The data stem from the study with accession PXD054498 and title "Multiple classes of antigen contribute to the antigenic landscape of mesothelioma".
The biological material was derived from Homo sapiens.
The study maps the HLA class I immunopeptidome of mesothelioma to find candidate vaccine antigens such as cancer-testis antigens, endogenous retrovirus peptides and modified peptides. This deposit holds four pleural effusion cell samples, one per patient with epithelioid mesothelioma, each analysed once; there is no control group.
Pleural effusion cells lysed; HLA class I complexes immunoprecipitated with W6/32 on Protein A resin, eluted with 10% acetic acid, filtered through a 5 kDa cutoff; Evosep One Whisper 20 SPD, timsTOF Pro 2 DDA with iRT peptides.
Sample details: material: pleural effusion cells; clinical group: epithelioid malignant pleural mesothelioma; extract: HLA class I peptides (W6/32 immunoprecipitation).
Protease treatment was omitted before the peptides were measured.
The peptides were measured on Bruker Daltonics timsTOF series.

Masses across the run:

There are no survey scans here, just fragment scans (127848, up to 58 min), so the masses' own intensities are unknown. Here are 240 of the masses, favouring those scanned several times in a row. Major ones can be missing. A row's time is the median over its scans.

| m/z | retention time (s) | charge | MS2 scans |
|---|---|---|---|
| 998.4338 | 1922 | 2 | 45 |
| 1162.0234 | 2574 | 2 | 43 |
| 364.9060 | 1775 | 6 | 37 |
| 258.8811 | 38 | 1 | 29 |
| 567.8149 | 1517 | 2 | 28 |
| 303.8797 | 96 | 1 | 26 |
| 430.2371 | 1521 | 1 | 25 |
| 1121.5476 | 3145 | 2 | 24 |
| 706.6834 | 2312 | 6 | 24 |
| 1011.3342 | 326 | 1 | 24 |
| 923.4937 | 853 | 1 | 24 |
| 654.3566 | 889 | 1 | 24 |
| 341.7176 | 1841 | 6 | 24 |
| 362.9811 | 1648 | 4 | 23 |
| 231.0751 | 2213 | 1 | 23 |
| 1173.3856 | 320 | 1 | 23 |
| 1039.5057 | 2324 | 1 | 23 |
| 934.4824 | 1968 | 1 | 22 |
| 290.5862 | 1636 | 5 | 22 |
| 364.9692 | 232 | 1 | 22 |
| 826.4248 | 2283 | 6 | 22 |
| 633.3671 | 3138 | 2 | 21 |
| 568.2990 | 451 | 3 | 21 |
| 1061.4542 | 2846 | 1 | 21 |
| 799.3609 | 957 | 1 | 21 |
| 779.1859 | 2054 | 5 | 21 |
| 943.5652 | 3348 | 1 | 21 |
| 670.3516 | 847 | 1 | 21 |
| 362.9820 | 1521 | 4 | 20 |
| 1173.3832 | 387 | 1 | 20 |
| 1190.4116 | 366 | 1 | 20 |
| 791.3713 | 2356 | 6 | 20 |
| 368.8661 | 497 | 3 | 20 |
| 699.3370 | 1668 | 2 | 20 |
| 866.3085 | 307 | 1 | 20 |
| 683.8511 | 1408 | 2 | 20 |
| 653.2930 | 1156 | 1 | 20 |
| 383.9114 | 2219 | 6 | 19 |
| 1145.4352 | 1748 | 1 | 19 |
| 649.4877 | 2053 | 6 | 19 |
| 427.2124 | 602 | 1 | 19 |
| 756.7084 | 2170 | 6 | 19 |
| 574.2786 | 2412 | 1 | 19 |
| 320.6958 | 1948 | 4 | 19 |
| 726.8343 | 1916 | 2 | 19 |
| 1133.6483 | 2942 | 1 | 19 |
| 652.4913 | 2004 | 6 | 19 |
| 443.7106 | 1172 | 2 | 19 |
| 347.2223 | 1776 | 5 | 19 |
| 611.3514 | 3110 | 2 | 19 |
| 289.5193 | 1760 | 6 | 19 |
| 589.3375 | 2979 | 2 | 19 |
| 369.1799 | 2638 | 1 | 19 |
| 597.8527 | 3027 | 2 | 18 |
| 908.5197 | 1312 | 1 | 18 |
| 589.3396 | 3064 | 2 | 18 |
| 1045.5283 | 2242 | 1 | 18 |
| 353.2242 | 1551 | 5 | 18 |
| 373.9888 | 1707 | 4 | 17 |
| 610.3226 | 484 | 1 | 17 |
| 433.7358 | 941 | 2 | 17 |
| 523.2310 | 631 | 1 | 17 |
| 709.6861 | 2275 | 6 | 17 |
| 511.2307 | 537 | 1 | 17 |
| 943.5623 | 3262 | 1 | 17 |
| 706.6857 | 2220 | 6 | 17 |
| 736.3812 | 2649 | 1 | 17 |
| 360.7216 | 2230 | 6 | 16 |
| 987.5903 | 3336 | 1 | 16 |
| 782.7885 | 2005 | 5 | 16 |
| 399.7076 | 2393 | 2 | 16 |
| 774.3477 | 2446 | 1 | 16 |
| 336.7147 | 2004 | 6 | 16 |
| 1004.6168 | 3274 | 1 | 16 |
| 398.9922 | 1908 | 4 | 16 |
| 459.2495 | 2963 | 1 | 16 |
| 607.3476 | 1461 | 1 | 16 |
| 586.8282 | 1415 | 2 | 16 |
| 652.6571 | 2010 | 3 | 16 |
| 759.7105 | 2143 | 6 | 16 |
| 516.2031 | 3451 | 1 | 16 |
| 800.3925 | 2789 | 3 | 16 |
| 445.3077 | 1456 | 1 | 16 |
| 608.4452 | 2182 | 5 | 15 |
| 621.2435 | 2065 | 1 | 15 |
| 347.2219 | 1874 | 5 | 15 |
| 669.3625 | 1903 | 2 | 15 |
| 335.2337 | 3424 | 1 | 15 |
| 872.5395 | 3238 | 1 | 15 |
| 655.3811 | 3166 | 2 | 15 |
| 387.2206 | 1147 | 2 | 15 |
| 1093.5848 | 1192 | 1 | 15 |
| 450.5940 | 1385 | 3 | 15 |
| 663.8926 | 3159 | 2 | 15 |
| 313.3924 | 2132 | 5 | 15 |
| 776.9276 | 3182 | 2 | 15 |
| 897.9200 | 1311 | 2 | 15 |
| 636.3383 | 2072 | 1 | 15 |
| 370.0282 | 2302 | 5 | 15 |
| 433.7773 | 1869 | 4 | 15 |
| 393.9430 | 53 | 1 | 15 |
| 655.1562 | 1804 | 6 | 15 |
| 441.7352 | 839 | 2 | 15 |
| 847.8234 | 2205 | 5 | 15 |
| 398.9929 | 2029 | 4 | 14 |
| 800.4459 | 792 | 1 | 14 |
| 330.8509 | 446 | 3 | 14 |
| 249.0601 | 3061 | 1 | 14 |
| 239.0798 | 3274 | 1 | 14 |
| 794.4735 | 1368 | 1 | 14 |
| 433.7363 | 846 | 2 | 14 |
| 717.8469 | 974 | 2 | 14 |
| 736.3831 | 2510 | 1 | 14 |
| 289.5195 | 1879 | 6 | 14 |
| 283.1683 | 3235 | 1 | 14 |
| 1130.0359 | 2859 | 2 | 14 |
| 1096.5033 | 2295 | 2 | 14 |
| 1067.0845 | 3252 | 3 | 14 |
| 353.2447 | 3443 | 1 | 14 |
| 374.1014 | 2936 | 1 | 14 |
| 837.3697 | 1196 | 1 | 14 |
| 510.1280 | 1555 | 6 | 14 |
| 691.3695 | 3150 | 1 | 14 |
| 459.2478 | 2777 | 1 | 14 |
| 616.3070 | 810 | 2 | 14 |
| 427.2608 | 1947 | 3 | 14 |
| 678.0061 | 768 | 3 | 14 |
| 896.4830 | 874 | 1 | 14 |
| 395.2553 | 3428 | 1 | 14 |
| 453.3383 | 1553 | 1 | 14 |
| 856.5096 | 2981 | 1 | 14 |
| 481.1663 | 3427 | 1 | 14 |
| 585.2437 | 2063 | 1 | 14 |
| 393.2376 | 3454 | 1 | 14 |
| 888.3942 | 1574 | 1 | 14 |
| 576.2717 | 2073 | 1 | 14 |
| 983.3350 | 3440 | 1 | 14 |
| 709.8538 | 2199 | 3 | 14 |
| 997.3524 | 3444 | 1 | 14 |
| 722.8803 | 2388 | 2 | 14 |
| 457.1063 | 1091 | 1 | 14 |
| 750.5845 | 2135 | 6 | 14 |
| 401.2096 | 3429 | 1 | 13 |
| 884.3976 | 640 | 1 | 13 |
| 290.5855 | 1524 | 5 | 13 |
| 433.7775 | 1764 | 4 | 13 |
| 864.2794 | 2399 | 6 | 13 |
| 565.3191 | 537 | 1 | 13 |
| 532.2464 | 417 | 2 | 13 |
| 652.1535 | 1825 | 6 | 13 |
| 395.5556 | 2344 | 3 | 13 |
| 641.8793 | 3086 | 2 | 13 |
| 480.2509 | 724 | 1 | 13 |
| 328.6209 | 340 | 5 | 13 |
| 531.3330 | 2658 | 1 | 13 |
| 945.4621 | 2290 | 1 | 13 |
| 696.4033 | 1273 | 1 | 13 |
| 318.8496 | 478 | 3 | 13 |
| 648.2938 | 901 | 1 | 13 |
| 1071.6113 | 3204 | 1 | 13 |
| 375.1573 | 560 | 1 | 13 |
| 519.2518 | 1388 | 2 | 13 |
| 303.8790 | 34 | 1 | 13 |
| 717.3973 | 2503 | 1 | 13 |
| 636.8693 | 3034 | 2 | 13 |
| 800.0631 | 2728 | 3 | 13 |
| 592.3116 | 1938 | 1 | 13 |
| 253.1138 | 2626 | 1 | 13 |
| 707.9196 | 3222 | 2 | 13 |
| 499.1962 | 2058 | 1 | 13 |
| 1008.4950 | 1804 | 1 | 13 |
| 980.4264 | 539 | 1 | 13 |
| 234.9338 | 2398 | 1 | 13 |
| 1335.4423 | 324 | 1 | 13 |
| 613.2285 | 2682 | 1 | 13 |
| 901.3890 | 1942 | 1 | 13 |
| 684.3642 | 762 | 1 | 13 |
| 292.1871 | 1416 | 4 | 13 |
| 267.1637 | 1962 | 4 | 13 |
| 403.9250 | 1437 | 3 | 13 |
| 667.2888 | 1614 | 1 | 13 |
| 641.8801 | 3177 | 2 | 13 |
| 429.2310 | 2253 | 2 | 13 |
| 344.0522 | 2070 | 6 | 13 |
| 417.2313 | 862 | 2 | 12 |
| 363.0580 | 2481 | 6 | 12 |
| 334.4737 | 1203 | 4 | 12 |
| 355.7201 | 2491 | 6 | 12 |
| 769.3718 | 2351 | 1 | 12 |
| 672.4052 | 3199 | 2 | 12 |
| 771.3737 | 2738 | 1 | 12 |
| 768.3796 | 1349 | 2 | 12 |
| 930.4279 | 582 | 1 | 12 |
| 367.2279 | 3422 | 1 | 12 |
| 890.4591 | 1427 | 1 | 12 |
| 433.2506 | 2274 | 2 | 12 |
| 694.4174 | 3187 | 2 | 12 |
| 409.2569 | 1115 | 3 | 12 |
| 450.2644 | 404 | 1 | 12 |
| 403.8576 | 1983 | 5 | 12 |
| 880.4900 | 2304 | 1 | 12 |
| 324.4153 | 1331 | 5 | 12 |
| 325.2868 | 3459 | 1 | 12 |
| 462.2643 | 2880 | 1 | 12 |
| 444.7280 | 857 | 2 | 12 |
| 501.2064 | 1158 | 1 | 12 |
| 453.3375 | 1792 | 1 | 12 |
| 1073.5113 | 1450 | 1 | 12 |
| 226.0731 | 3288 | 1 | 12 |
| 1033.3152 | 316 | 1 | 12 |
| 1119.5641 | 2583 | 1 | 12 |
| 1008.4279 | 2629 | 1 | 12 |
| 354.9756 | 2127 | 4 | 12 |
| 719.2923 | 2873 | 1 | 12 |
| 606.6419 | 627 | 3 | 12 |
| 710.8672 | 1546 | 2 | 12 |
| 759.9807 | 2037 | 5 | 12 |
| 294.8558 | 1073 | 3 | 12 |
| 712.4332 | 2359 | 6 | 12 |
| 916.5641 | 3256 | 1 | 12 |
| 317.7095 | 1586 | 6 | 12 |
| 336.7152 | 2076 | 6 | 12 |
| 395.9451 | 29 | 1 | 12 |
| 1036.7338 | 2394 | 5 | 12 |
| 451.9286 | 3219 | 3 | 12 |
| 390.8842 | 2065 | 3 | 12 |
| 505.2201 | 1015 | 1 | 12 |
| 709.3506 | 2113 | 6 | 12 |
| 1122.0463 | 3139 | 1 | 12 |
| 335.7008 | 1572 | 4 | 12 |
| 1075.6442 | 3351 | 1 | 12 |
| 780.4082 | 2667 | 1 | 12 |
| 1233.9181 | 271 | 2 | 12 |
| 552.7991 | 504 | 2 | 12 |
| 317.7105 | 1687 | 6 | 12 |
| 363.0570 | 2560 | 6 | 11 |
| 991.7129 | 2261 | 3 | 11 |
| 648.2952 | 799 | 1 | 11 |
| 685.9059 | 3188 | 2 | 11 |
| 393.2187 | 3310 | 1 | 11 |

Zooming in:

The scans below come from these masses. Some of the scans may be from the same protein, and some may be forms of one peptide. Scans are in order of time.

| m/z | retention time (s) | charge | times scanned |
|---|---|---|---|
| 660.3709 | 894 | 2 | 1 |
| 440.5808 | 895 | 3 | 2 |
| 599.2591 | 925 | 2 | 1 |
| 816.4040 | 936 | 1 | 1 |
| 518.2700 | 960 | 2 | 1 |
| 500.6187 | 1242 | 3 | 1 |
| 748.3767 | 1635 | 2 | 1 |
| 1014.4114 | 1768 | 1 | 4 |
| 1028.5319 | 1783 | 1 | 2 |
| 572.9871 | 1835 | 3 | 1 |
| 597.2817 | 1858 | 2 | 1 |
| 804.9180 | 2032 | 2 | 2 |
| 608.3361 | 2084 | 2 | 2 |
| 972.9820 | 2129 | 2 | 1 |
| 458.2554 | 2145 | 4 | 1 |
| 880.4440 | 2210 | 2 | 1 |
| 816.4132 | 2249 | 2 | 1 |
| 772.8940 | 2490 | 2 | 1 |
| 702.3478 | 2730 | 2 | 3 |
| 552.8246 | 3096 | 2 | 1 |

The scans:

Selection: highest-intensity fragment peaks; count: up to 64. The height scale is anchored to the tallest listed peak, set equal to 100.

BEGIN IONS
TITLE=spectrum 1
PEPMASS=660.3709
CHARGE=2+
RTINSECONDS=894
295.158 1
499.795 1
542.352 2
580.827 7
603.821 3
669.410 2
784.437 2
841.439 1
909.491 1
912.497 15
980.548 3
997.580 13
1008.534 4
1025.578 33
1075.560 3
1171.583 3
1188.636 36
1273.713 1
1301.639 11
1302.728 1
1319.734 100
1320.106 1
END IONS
Candidate: RQKKQDGALYL
How sure: very strong
Also possible: none in contention
Ions assigned:
295.158,y2
669.410,b5
784.437,b6
912.497,b8
997.580,a9
1025.578,b9
1188.636,b10
1319.734,p

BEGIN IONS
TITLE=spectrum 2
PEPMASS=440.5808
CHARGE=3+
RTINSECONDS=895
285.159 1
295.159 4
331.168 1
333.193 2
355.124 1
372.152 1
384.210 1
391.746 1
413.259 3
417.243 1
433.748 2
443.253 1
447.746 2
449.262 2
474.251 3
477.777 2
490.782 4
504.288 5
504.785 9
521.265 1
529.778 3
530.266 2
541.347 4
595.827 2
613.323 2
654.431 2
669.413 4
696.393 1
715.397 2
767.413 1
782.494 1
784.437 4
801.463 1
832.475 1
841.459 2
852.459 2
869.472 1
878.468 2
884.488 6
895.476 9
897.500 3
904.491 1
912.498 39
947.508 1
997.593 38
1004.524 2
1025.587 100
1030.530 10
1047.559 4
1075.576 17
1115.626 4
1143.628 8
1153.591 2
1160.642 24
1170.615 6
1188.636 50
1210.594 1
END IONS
The same neutral mass as scan 1, at another charge and at about the same time. Shared peaks include that scan's b5, b6, b8, b9, b10 and y2.
Candidate: RQKKQDGALYL
How sure: very strong
Also possible: none in contention
Ions assigned:
285.159,b2
295.159,y2
372.152,int QDGA
384.210,b6-NH3++
413.259,b3
447.746,b8-H2O++
504.288,b9-H2O++
504.785,b9-NH3++
541.347,b4
669.413,b5
767.413,b6-NH3
784.437,b6
841.459,b7
884.488,a8
895.476,b8-NH3
912.498,b8
997.593,a9
1025.587,b9
1160.642,a10
1170.615,b10-H2O
1188.636,b10

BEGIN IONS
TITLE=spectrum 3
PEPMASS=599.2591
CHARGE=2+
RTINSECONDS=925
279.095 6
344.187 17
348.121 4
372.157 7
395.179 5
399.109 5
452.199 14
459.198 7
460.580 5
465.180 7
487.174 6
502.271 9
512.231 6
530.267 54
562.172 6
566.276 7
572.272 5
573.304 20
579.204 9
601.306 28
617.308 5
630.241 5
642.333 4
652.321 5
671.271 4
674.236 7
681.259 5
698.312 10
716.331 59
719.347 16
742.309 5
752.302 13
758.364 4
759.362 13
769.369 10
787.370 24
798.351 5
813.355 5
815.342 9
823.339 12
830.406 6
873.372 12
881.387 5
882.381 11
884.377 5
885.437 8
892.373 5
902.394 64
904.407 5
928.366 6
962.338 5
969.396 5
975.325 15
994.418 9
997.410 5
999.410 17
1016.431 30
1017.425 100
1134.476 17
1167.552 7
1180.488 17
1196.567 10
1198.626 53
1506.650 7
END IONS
Candidate: SGKAWADADNY
How sure: very strong
Also possible: none in contention
Ions assigned:
279.095,y2-NH3
344.187,b4
502.271,a5
530.267,b5
573.304,a6
579.204,y5-H2O
601.306,b6
698.312,b7-H2O
716.331,b7
759.362,a8
769.369,b8-H2O
787.370,b8
884.377,b9-H2O
902.394,b9
999.410,b10-NH3
1016.431,b10

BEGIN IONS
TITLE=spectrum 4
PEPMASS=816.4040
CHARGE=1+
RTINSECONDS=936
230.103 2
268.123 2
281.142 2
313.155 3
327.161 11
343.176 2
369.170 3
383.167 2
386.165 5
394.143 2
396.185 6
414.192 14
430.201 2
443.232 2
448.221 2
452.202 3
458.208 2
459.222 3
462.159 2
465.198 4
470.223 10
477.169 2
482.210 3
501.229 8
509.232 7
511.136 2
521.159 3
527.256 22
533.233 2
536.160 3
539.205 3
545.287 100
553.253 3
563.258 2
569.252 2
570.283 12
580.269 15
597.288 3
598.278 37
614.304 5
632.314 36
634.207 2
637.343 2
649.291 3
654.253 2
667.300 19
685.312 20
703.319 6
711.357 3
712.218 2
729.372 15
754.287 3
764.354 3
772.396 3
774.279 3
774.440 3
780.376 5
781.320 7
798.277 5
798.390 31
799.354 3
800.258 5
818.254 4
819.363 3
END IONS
Candidate: SPSPTGASL
How sure: very strong
Also possible: none in contention
Ions assigned:
327.161,int PTGA
369.170,b4
414.192,int PTGAS
452.202,b5-H2O
470.223,b5
509.232,b6-H2O
527.256,b6
545.287,y6
570.283,a7
580.269,b7-H2O
598.278,b7
614.304,y7-H2O
632.314,y7
667.300,b8-H2O
685.312,b8
711.357,y8-H2O
729.372,y8
798.390,p-H2O

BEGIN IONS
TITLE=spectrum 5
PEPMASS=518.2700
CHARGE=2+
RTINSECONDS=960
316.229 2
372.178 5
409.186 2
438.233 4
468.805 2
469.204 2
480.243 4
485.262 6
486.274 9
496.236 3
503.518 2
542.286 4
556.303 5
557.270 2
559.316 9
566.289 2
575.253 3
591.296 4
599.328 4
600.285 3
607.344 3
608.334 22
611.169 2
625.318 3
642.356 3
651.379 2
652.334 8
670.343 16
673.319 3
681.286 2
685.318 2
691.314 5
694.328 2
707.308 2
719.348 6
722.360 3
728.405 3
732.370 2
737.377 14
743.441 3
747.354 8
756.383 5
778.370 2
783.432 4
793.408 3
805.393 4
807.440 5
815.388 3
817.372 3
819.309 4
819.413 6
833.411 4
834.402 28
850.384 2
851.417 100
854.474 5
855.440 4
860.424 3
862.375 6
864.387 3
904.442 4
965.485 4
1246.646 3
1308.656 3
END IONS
Candidate: AINEKLGQY
How sure: very strong
Also possible: none in contention
Ions assigned:
372.178,int NEK
480.243,y4
485.262,int INEK
556.303,b5
608.334,y5
651.379,b6-H2O
737.377,y6
833.411,y7-H2O
851.417,y7
854.474,b8

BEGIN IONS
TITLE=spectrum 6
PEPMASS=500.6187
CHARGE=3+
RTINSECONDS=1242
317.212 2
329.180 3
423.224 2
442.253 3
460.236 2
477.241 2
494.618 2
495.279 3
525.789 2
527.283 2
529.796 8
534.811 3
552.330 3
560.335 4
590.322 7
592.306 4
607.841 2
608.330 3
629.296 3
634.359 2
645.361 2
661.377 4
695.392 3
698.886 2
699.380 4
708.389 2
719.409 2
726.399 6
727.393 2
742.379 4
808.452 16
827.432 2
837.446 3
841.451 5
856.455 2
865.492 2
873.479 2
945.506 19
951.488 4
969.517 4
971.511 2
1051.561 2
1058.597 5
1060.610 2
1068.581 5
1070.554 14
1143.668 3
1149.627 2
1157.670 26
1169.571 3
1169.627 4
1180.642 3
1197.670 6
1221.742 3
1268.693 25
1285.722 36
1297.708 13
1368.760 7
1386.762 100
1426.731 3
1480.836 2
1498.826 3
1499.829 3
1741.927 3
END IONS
Candidate: ITQVLHFTKDVKA
How sure: very strong
Also possible: none in contention
Ions assigned:
317.212,y3
329.180,int TQV
442.253,b4
494.618,p-H2O+++
525.789,b9-H2O++
529.796,y9++
534.811,b9++
560.335,y5
592.306,b10++
634.359,y11-H2O++
661.377,y6
808.452,y7
945.506,y8
1051.561,b9-NH3
1058.597,y9
1068.581,b9
1157.670,y10
1268.693,y11-NH3
1285.722,y11
1368.760,y12-H2O
1386.762,y12
1499.829,p

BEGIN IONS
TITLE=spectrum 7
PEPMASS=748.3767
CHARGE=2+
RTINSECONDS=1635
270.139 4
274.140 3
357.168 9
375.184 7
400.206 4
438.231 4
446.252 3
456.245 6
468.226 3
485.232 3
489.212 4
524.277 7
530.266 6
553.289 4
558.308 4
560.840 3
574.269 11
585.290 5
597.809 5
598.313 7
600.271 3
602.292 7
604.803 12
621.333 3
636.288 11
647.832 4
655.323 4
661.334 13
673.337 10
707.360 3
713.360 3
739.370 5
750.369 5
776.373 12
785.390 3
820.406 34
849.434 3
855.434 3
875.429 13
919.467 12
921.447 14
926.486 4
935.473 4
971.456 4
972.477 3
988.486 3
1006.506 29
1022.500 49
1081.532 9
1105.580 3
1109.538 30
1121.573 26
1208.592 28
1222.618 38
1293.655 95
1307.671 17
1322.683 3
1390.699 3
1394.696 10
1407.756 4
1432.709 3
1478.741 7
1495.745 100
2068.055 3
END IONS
Candidate: TSVSVFVDHHLAPS
How sure: very strong
Also possible: none in contention
Ions assigned:
270.139,b3-H2O
274.140,y3
357.168,b4-H2O
375.184,b4
438.231,y8++
456.245,b5-H2O
489.212,int VDHH
524.277,y5
604.803,y11++
621.333,b6
661.334,y6
739.370,p-H2O++
776.373,y7
875.429,y8
972.477,b9
1022.500,y9
1081.532,a10
1109.538,b10
1121.573,y10
1208.592,y11
1222.618,b11
1293.655,b12
1307.671,y12
1390.699,b13
1394.696,y13
1495.745,p

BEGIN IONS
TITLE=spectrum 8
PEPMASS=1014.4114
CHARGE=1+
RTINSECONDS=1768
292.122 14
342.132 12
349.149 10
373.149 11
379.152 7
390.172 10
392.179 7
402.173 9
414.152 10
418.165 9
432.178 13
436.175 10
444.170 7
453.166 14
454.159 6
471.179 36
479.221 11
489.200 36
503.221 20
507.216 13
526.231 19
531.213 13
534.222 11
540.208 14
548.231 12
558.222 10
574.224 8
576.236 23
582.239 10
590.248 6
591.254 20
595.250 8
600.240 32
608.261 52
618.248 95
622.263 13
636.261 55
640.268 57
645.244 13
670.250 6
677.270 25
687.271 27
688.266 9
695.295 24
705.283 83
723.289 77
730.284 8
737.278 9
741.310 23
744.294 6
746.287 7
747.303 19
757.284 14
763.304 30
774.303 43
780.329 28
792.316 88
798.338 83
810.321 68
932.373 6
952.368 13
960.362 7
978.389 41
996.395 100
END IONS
Candidate: SEGTGGFSSW
How sure: very strong
Also possible: none in contention
Ions assigned:
292.122,y2
349.149,int GGFS
379.152,y3
414.152,b5-H2O
432.178,b5
471.179,b6-H2O
489.200,b6
526.231,y4
608.261,a7
618.248,b7-H2O
622.263,y6-H2O
636.261,b7
640.268,y6
695.295,a8
705.283,b8-H2O
723.289,b8
741.310,y7
780.329,y8-H2O
792.316,b9-H2O
798.338,y8
810.321,b9
996.395,p-H2O

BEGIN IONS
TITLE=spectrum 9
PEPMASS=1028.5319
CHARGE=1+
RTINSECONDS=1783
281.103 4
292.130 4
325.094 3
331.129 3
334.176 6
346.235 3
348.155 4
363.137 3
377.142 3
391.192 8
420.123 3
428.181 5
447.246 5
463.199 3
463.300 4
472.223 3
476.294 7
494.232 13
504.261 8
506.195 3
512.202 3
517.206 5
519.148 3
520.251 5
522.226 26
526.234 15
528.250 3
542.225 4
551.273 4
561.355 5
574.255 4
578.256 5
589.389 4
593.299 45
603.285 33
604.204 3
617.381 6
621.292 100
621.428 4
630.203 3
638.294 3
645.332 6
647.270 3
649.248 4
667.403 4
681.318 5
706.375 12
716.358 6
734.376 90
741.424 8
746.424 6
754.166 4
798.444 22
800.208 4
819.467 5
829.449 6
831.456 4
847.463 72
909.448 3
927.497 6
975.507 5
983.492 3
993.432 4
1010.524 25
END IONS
Candidate: TEGPHVLLY
How sure: very strong
Also possible: none in contention
Ions assigned:
463.300,int HVLL
494.232,a5
522.226,b5
593.299,a6
603.285,b6-H2O
621.292,b6
706.375,a7
734.376,b7
741.424,y6
798.444,y7
819.467,a8
829.449,b8-H2O
847.463,b8
1010.524,p-H2O

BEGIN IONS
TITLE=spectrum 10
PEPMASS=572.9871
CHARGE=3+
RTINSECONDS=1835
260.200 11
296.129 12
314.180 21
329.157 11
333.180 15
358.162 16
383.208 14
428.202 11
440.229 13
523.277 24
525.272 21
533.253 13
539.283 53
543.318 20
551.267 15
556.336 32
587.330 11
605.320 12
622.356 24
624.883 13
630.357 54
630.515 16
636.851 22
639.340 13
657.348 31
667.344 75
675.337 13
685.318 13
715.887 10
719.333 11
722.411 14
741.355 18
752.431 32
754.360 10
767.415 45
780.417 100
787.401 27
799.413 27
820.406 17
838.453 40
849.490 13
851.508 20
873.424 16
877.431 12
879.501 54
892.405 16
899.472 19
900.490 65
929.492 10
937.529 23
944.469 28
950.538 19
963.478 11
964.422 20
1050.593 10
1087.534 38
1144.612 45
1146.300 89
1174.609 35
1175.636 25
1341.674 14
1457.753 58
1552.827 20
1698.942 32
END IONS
Candidate: RGPEVQLVAHSPWLK
How sure: very strong
Also possible: none in contention
Ions assigned:
260.200,y2
296.129,int AHS
440.229,b4
539.283,b5
543.318,y4
630.357,y5
667.344,b6
752.431,y13++
767.415,y6
780.417,b7
838.453,y7
851.508,a8
879.501,b8
937.529,y8
950.538,b9
1050.593,y9
1174.609,b11
1457.753,b13
1552.827,b14-H2O
Further peaks fit a co-eluting peptide: DELEIKAYY [z=2] - b3 358.162, y5 657.348, b7 799.413, y7 899.472

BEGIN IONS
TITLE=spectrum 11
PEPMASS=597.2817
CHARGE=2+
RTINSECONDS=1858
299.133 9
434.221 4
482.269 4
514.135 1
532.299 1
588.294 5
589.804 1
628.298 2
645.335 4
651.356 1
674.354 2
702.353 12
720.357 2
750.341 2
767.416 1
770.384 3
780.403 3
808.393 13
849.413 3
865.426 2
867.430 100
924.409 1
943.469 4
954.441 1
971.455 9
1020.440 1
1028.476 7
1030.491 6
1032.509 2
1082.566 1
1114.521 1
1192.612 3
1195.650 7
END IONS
Candidate: YYPRVEYGF
How sure: very strong
Also possible: none in contention
Ions assigned:
299.133,a2
434.221,y7++
482.269,int PRVE
645.335,int PRVEY
702.353,int PRVEYG
770.384,y6
780.403,a6
808.393,b6
849.413,y7-H2O
867.430,y7
943.469,a7
971.455,b7
1028.476,b8
1030.491,y8

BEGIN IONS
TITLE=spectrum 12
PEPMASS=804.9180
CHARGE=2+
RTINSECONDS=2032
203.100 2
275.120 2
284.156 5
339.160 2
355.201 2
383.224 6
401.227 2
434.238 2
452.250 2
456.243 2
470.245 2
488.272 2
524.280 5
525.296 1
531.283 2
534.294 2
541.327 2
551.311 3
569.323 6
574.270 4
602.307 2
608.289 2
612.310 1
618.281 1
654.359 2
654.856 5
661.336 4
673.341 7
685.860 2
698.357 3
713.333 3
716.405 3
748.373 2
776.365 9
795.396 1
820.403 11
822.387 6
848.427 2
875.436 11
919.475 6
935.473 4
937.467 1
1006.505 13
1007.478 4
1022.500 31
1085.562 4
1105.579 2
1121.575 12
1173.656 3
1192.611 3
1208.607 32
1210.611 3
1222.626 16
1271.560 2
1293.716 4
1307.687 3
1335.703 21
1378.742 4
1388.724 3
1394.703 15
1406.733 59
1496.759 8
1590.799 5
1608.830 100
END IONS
Compared with scan 7, the neutral mass is about 113.08 Da heavier. The peaks in common include scan 7's y6, y7, y8, y9, y10, y11, y12 and y13. Shifted by that mass: that scan's b4 to 488.272 (b5 here), b9 to 1085.562 (b10 here), b10 to 1222.626 (b11 here), b11 to 1335.703 (b12 here), b12 to 1406.733 (b13 here).
Candidate: LTSVSVFVDHHLAPS
How sure: very strong
Also possible: none in contention
Ions assigned:
203.100,y2
275.120,int HH
284.156,b3-H2O
383.224,b4-H2O
488.272,b5
524.280,y5
569.323,b6-H2O
661.336,y6
716.405,b7-H2O
748.373,y14++
776.365,y7
875.436,y8
1022.500,y9
1085.562,b10
1121.575,y10
1208.607,y11
1222.626,b11
1307.687,y12
1335.703,b12
1378.742,a13
1388.724,b13-H2O
1394.703,y13
1406.733,b13
1608.830,p

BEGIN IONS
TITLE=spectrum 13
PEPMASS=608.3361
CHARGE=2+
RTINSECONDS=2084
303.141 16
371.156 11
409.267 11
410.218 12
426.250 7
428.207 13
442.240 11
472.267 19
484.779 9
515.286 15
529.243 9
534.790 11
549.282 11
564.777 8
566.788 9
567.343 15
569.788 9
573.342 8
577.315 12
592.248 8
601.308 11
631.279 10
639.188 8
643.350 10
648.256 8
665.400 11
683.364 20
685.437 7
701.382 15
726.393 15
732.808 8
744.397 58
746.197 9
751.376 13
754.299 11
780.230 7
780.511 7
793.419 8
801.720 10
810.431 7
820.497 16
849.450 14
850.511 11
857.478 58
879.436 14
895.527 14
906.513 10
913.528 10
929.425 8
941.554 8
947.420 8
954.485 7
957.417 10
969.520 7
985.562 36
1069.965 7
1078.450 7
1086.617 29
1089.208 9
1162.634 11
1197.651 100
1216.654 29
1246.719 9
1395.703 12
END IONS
Candidate: ETKITQVLHF
How sure: very strong
Also possible: none in contention
Ions assigned:
303.141,y2
472.267,b4
484.779,y8-NH3++
515.286,y4
643.350,y5
683.364,b6-H2O
701.382,b6
726.393,y6-H2O
744.397,y6
857.478,y7
895.527,b8-H2O
913.528,b8
985.562,y8
1086.617,y9

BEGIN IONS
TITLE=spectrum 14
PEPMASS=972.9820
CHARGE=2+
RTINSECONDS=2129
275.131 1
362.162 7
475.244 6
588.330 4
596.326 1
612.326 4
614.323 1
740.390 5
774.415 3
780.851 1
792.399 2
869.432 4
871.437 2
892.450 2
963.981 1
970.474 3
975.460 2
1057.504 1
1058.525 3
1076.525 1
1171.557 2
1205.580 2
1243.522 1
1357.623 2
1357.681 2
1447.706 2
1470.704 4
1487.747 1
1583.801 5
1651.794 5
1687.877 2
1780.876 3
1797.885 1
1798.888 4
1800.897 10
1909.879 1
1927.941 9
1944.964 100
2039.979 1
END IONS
Candidate: GSPEKLQETSNWLLSQQ
How sure: very strong
Also possible: none in contention
Ions assigned:
275.131,y2
362.162,y3
475.244,y4
588.330,y5
596.326,int PEKLQ
612.326,b6
740.390,b7
774.415,y6
792.399,b14++
869.432,b8
871.437,y7-NH3
892.450,y15-NH3++
963.981,p-H2O++
970.474,b9
975.460,y8
1057.504,b10
1058.525,y9-H2O
1076.525,y9
1171.557,b11
1205.580,y10
1357.623,b12
1470.704,b13
1583.801,b14
1780.876,b16-H2O
1798.888,b16
1800.897,y15
1944.964,p

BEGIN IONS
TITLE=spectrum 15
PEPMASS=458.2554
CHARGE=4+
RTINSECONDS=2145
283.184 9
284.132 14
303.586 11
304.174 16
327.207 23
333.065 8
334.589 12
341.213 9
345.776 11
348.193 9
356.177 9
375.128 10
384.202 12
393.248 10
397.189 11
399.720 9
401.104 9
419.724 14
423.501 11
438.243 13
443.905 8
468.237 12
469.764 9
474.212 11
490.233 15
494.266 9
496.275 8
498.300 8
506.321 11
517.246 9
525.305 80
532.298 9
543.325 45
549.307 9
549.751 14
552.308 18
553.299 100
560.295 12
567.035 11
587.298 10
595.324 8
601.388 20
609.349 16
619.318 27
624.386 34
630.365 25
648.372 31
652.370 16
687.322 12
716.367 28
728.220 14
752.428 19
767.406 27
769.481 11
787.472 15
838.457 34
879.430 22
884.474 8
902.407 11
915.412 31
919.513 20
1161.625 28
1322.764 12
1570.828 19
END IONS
Against scan 10, the neutral mass is about 113.05 Da heavier. Recurring here: that scan's y4, y5, y6, y7 and y13++. Moved by the same mass: scan 10's b13 to 1570.828 (b14 here).
Candidate: LRGPEVQLVAHSPWLK
How sure: strong
Also possible: none in contention
Ions assigned:
327.207,b3
341.213,int VQL
384.202,y6++
419.724,y7++
438.243,b8-H2O++
525.305,y4-H2O
532.298,b10++
543.325,y4
553.299,b5
630.365,y5
652.370,b6
752.428,y13++
767.406,y6
838.457,y7
919.513,y8-H2O
1161.625,y10-NH3
1570.828,b14

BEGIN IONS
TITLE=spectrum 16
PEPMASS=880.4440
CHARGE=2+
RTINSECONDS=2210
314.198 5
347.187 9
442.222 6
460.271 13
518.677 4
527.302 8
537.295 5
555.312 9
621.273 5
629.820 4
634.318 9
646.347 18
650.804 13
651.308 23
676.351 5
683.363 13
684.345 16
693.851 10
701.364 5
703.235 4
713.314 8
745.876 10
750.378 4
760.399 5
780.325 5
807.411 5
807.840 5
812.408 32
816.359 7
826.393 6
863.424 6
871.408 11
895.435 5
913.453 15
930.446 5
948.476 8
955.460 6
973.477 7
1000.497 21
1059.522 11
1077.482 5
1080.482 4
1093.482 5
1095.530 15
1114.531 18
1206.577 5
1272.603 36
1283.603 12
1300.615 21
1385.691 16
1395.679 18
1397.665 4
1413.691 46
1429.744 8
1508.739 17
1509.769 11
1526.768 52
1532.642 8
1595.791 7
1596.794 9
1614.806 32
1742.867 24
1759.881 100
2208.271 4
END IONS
Candidate: SPEKLQETSNWLLSQ
How sure: very strong
Also possible: none in contention
Ions assigned:
347.187,y3
442.222,b4
460.271,y4
537.295,b5-H2O
555.312,b5
646.347,y5
650.804,b11++
683.363,b6
760.399,y6
807.411,b14++
812.408,b7
871.408,p-H2O++
895.435,b8-H2O
913.453,b8
930.446,y8-H2O
948.476,y8
1000.497,b9
1059.522,y9-H2O
1077.482,y9
1114.531,b10
1272.603,a11
1283.603,b11-NH3
1300.615,b11
1385.691,a12
1395.679,b12-H2O
1413.691,b12
1429.744,y12-NH3
1508.739,b13-H2O
1509.769,b13-NH3
1526.768,b13
1595.791,b14-H2O
1596.794,b14-NH3
1759.881,p

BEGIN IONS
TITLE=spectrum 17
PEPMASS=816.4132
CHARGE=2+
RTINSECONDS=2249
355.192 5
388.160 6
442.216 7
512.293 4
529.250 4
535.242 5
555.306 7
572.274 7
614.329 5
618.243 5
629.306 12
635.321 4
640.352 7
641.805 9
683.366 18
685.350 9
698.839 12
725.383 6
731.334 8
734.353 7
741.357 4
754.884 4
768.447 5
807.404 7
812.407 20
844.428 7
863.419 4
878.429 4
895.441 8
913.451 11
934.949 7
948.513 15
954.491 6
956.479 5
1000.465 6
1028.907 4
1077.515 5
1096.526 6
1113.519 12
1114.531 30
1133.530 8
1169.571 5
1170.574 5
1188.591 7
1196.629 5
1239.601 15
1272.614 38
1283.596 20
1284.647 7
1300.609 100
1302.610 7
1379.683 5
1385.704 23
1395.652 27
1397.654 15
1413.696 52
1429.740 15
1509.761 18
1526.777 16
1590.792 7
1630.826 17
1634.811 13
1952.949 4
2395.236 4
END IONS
Relative to scan 16, this peptide measures about 128.06 Da lighter. Recurring here: scan 16's b5, b6, b7, b8, b10, b11, b12 and b13.
Candidate: SPEKLQETSNWLLS
How sure: very strong
Also possible: none in contention
Ions assigned:
355.192,int PEK
388.160,int SNW
442.216,b4
555.306,b5
614.329,y5-H2O
641.805,b11-H2O++
683.366,b6
698.839,b12-NH3++
725.383,int PEKLQE
754.884,b13-H2O++
807.404,p-H2O++
812.407,b7
895.441,b8-H2O
913.451,b8
1000.465,b9
1077.515,y9
1096.526,b10-H2O
1114.531,b10
1272.614,a11
1283.596,b11-NH3
1300.609,b11
1385.704,a12
1395.652,b12-H2O
1413.696,b12
1429.740,y12-H2O
1509.761,b13-NH3
1526.777,b13

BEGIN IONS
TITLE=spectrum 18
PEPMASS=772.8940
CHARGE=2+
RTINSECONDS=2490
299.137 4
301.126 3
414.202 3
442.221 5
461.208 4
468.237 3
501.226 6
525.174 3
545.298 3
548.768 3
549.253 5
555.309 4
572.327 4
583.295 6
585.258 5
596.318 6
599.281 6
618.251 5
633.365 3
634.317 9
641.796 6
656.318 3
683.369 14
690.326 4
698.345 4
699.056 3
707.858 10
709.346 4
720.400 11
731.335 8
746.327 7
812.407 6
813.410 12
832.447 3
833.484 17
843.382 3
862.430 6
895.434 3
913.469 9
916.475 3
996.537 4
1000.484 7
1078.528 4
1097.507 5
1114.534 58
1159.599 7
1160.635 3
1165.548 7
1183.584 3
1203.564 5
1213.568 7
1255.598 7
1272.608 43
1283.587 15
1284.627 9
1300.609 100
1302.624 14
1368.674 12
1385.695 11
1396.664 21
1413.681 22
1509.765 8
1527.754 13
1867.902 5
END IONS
Relative to scan 17, this peptide measures about 87.04 Da lighter. The peaks in common include scan 17's b5, b6, b7, b8, b9, b10, b11 and b12.
Candidate: SPEKLQETSNWLL
How sure: very strong
Also possible: none in contention
Ions assigned:
301.126,int NW
442.221,b4
545.298,y4
548.768,b10-H2O++
549.253,b10-NH3++
555.309,b5
641.796,b11-H2O++
683.369,b6
698.345,b12-H2O++
812.407,b7
862.430,y7
895.434,b8-H2O
913.469,b8
1000.484,b9
1097.507,b10-NH3
1114.534,b10
1272.608,a11
1283.587,b11-NH3
1300.609,b11
1385.695,a12
1396.664,b12-NH3
1413.681,b12

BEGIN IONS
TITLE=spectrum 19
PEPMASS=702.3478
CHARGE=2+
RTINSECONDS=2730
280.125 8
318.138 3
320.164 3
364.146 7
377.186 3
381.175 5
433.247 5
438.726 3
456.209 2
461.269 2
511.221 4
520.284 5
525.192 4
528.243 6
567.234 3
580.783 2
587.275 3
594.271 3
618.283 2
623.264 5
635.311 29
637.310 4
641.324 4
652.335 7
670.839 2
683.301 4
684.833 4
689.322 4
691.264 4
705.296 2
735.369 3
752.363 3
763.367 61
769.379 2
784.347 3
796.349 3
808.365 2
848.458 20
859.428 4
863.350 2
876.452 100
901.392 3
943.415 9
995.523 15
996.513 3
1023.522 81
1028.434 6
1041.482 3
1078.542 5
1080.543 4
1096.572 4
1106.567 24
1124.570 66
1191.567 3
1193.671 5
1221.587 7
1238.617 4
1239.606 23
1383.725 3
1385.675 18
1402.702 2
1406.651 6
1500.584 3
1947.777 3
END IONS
Candidate: RYISDQLFTNF
How sure: very strong
Also possible: none in contention
Ions assigned:
280.125,y2
320.164,b2
364.146,y3-NH3
381.175,y3
433.247,b3
438.726,b7++
511.221,y4-NH3
520.284,b4
528.243,y4
618.283,b5-NH3
635.311,b5
641.324,y5
735.369,a6
752.363,y6-NH3
763.367,b6
769.379,y6
848.458,a7
859.428,b7-NH3
876.452,b7
995.523,a8
996.513,a8 M+1
1023.522,b8
1096.572,a9
1106.567,b9-H2O
1124.570,b9
1221.587,b10-NH3
1238.617,b10

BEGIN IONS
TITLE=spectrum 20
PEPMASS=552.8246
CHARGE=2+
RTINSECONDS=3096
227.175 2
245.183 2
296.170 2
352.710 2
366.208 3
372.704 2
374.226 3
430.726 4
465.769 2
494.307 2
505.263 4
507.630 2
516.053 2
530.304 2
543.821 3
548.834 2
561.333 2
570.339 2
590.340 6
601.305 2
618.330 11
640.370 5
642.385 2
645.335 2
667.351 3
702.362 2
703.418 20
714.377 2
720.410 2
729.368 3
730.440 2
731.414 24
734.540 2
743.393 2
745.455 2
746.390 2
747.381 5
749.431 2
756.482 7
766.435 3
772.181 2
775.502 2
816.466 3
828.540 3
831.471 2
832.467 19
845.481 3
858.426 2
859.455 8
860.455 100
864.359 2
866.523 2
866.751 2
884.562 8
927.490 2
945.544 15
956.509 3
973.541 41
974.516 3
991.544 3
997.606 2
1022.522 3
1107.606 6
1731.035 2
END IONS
Candidate: YPLLLMELL
How sure: weak
Also possible: IFNLSRELL (very weak)
Ions assigned, assuming the first:
227.175,y2-H2O
245.183,y2
374.226,y3
505.263,y4
543.821,p-H2O++
618.330,y5
703.418,a6
731.414,b6
832.467,a7
860.455,b7
945.544,a8
973.541,b8

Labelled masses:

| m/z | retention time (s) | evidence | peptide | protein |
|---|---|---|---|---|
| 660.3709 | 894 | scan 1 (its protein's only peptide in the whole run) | RQKKQDGALYL | GTF2H1 (rests on one peptide) |
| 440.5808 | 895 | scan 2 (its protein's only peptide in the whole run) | RQKKQDGALYL | GTF2H1 (rests on one peptide) |
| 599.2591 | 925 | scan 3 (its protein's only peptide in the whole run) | SGKAWADADNY | ASGR1 (rests on one peptide) |
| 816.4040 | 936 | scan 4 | SPSPTGASL | ZNF106 |
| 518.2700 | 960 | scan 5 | AINEKLGQY | C4A (or a close relative) |
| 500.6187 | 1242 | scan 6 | ITQVLHFTKDVKA | C4A (or a close relative) |
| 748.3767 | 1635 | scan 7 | TSVSVFVDHHLAPS | C4A (or a close relative) |
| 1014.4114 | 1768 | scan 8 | SEGTGGFSSW | ZNF106 |
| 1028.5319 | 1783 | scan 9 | TEGPHVLLY | C4A (or a close relative) |
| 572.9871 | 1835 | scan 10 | RGPEVQLVAHSPWLK | C4A (or a close relative) |
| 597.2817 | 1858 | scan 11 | YYPRVEYGF | C4A (or a close relative) |
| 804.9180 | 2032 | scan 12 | LTSVSVFVDHHLAPS | C4A (or a close relative) |
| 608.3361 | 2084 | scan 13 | ETKITQVLHF | C4A (or a close relative) |
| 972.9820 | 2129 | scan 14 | GSPEKLQETSNWLLSQQ | C4A (or a close relative) |
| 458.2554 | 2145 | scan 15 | LRGPEVQLVAHSPWLK | C4A (or a close relative) |
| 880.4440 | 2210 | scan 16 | SPEKLQETSNWLLSQ | C4A (or a close relative) |
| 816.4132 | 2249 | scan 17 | SPEKLQETSNWLLS | C4A (or a close relative) |
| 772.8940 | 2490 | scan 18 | SPEKLQETSNWLL | C4A (or a close relative) |
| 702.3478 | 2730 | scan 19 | RYISDQLFTNF | DNMBP |
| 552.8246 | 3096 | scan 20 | YPLLLMELL (uncertain) | DNMBP, if the peptide is right |

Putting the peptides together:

- Scans 4 and 8: 2 peptides of Zinc finger protein 106 (ZNF106, Q9H2Y7). These scans cover residues 207-216 and 1168-1176 of its 1883 residues.
- Scans 5, 6, 7, 9, 10, 11, 12, 13, 14, 15, 16, 17 and 18: 13 peptides of Complement C4-A (C4A, P0C0L4). These scans cover residues 103-118, 526-540, 686-694, 1095-1111, 1517-1525, 1619-1627 and 1644-1659 of its 1744 residues. Each could also come from a close relative.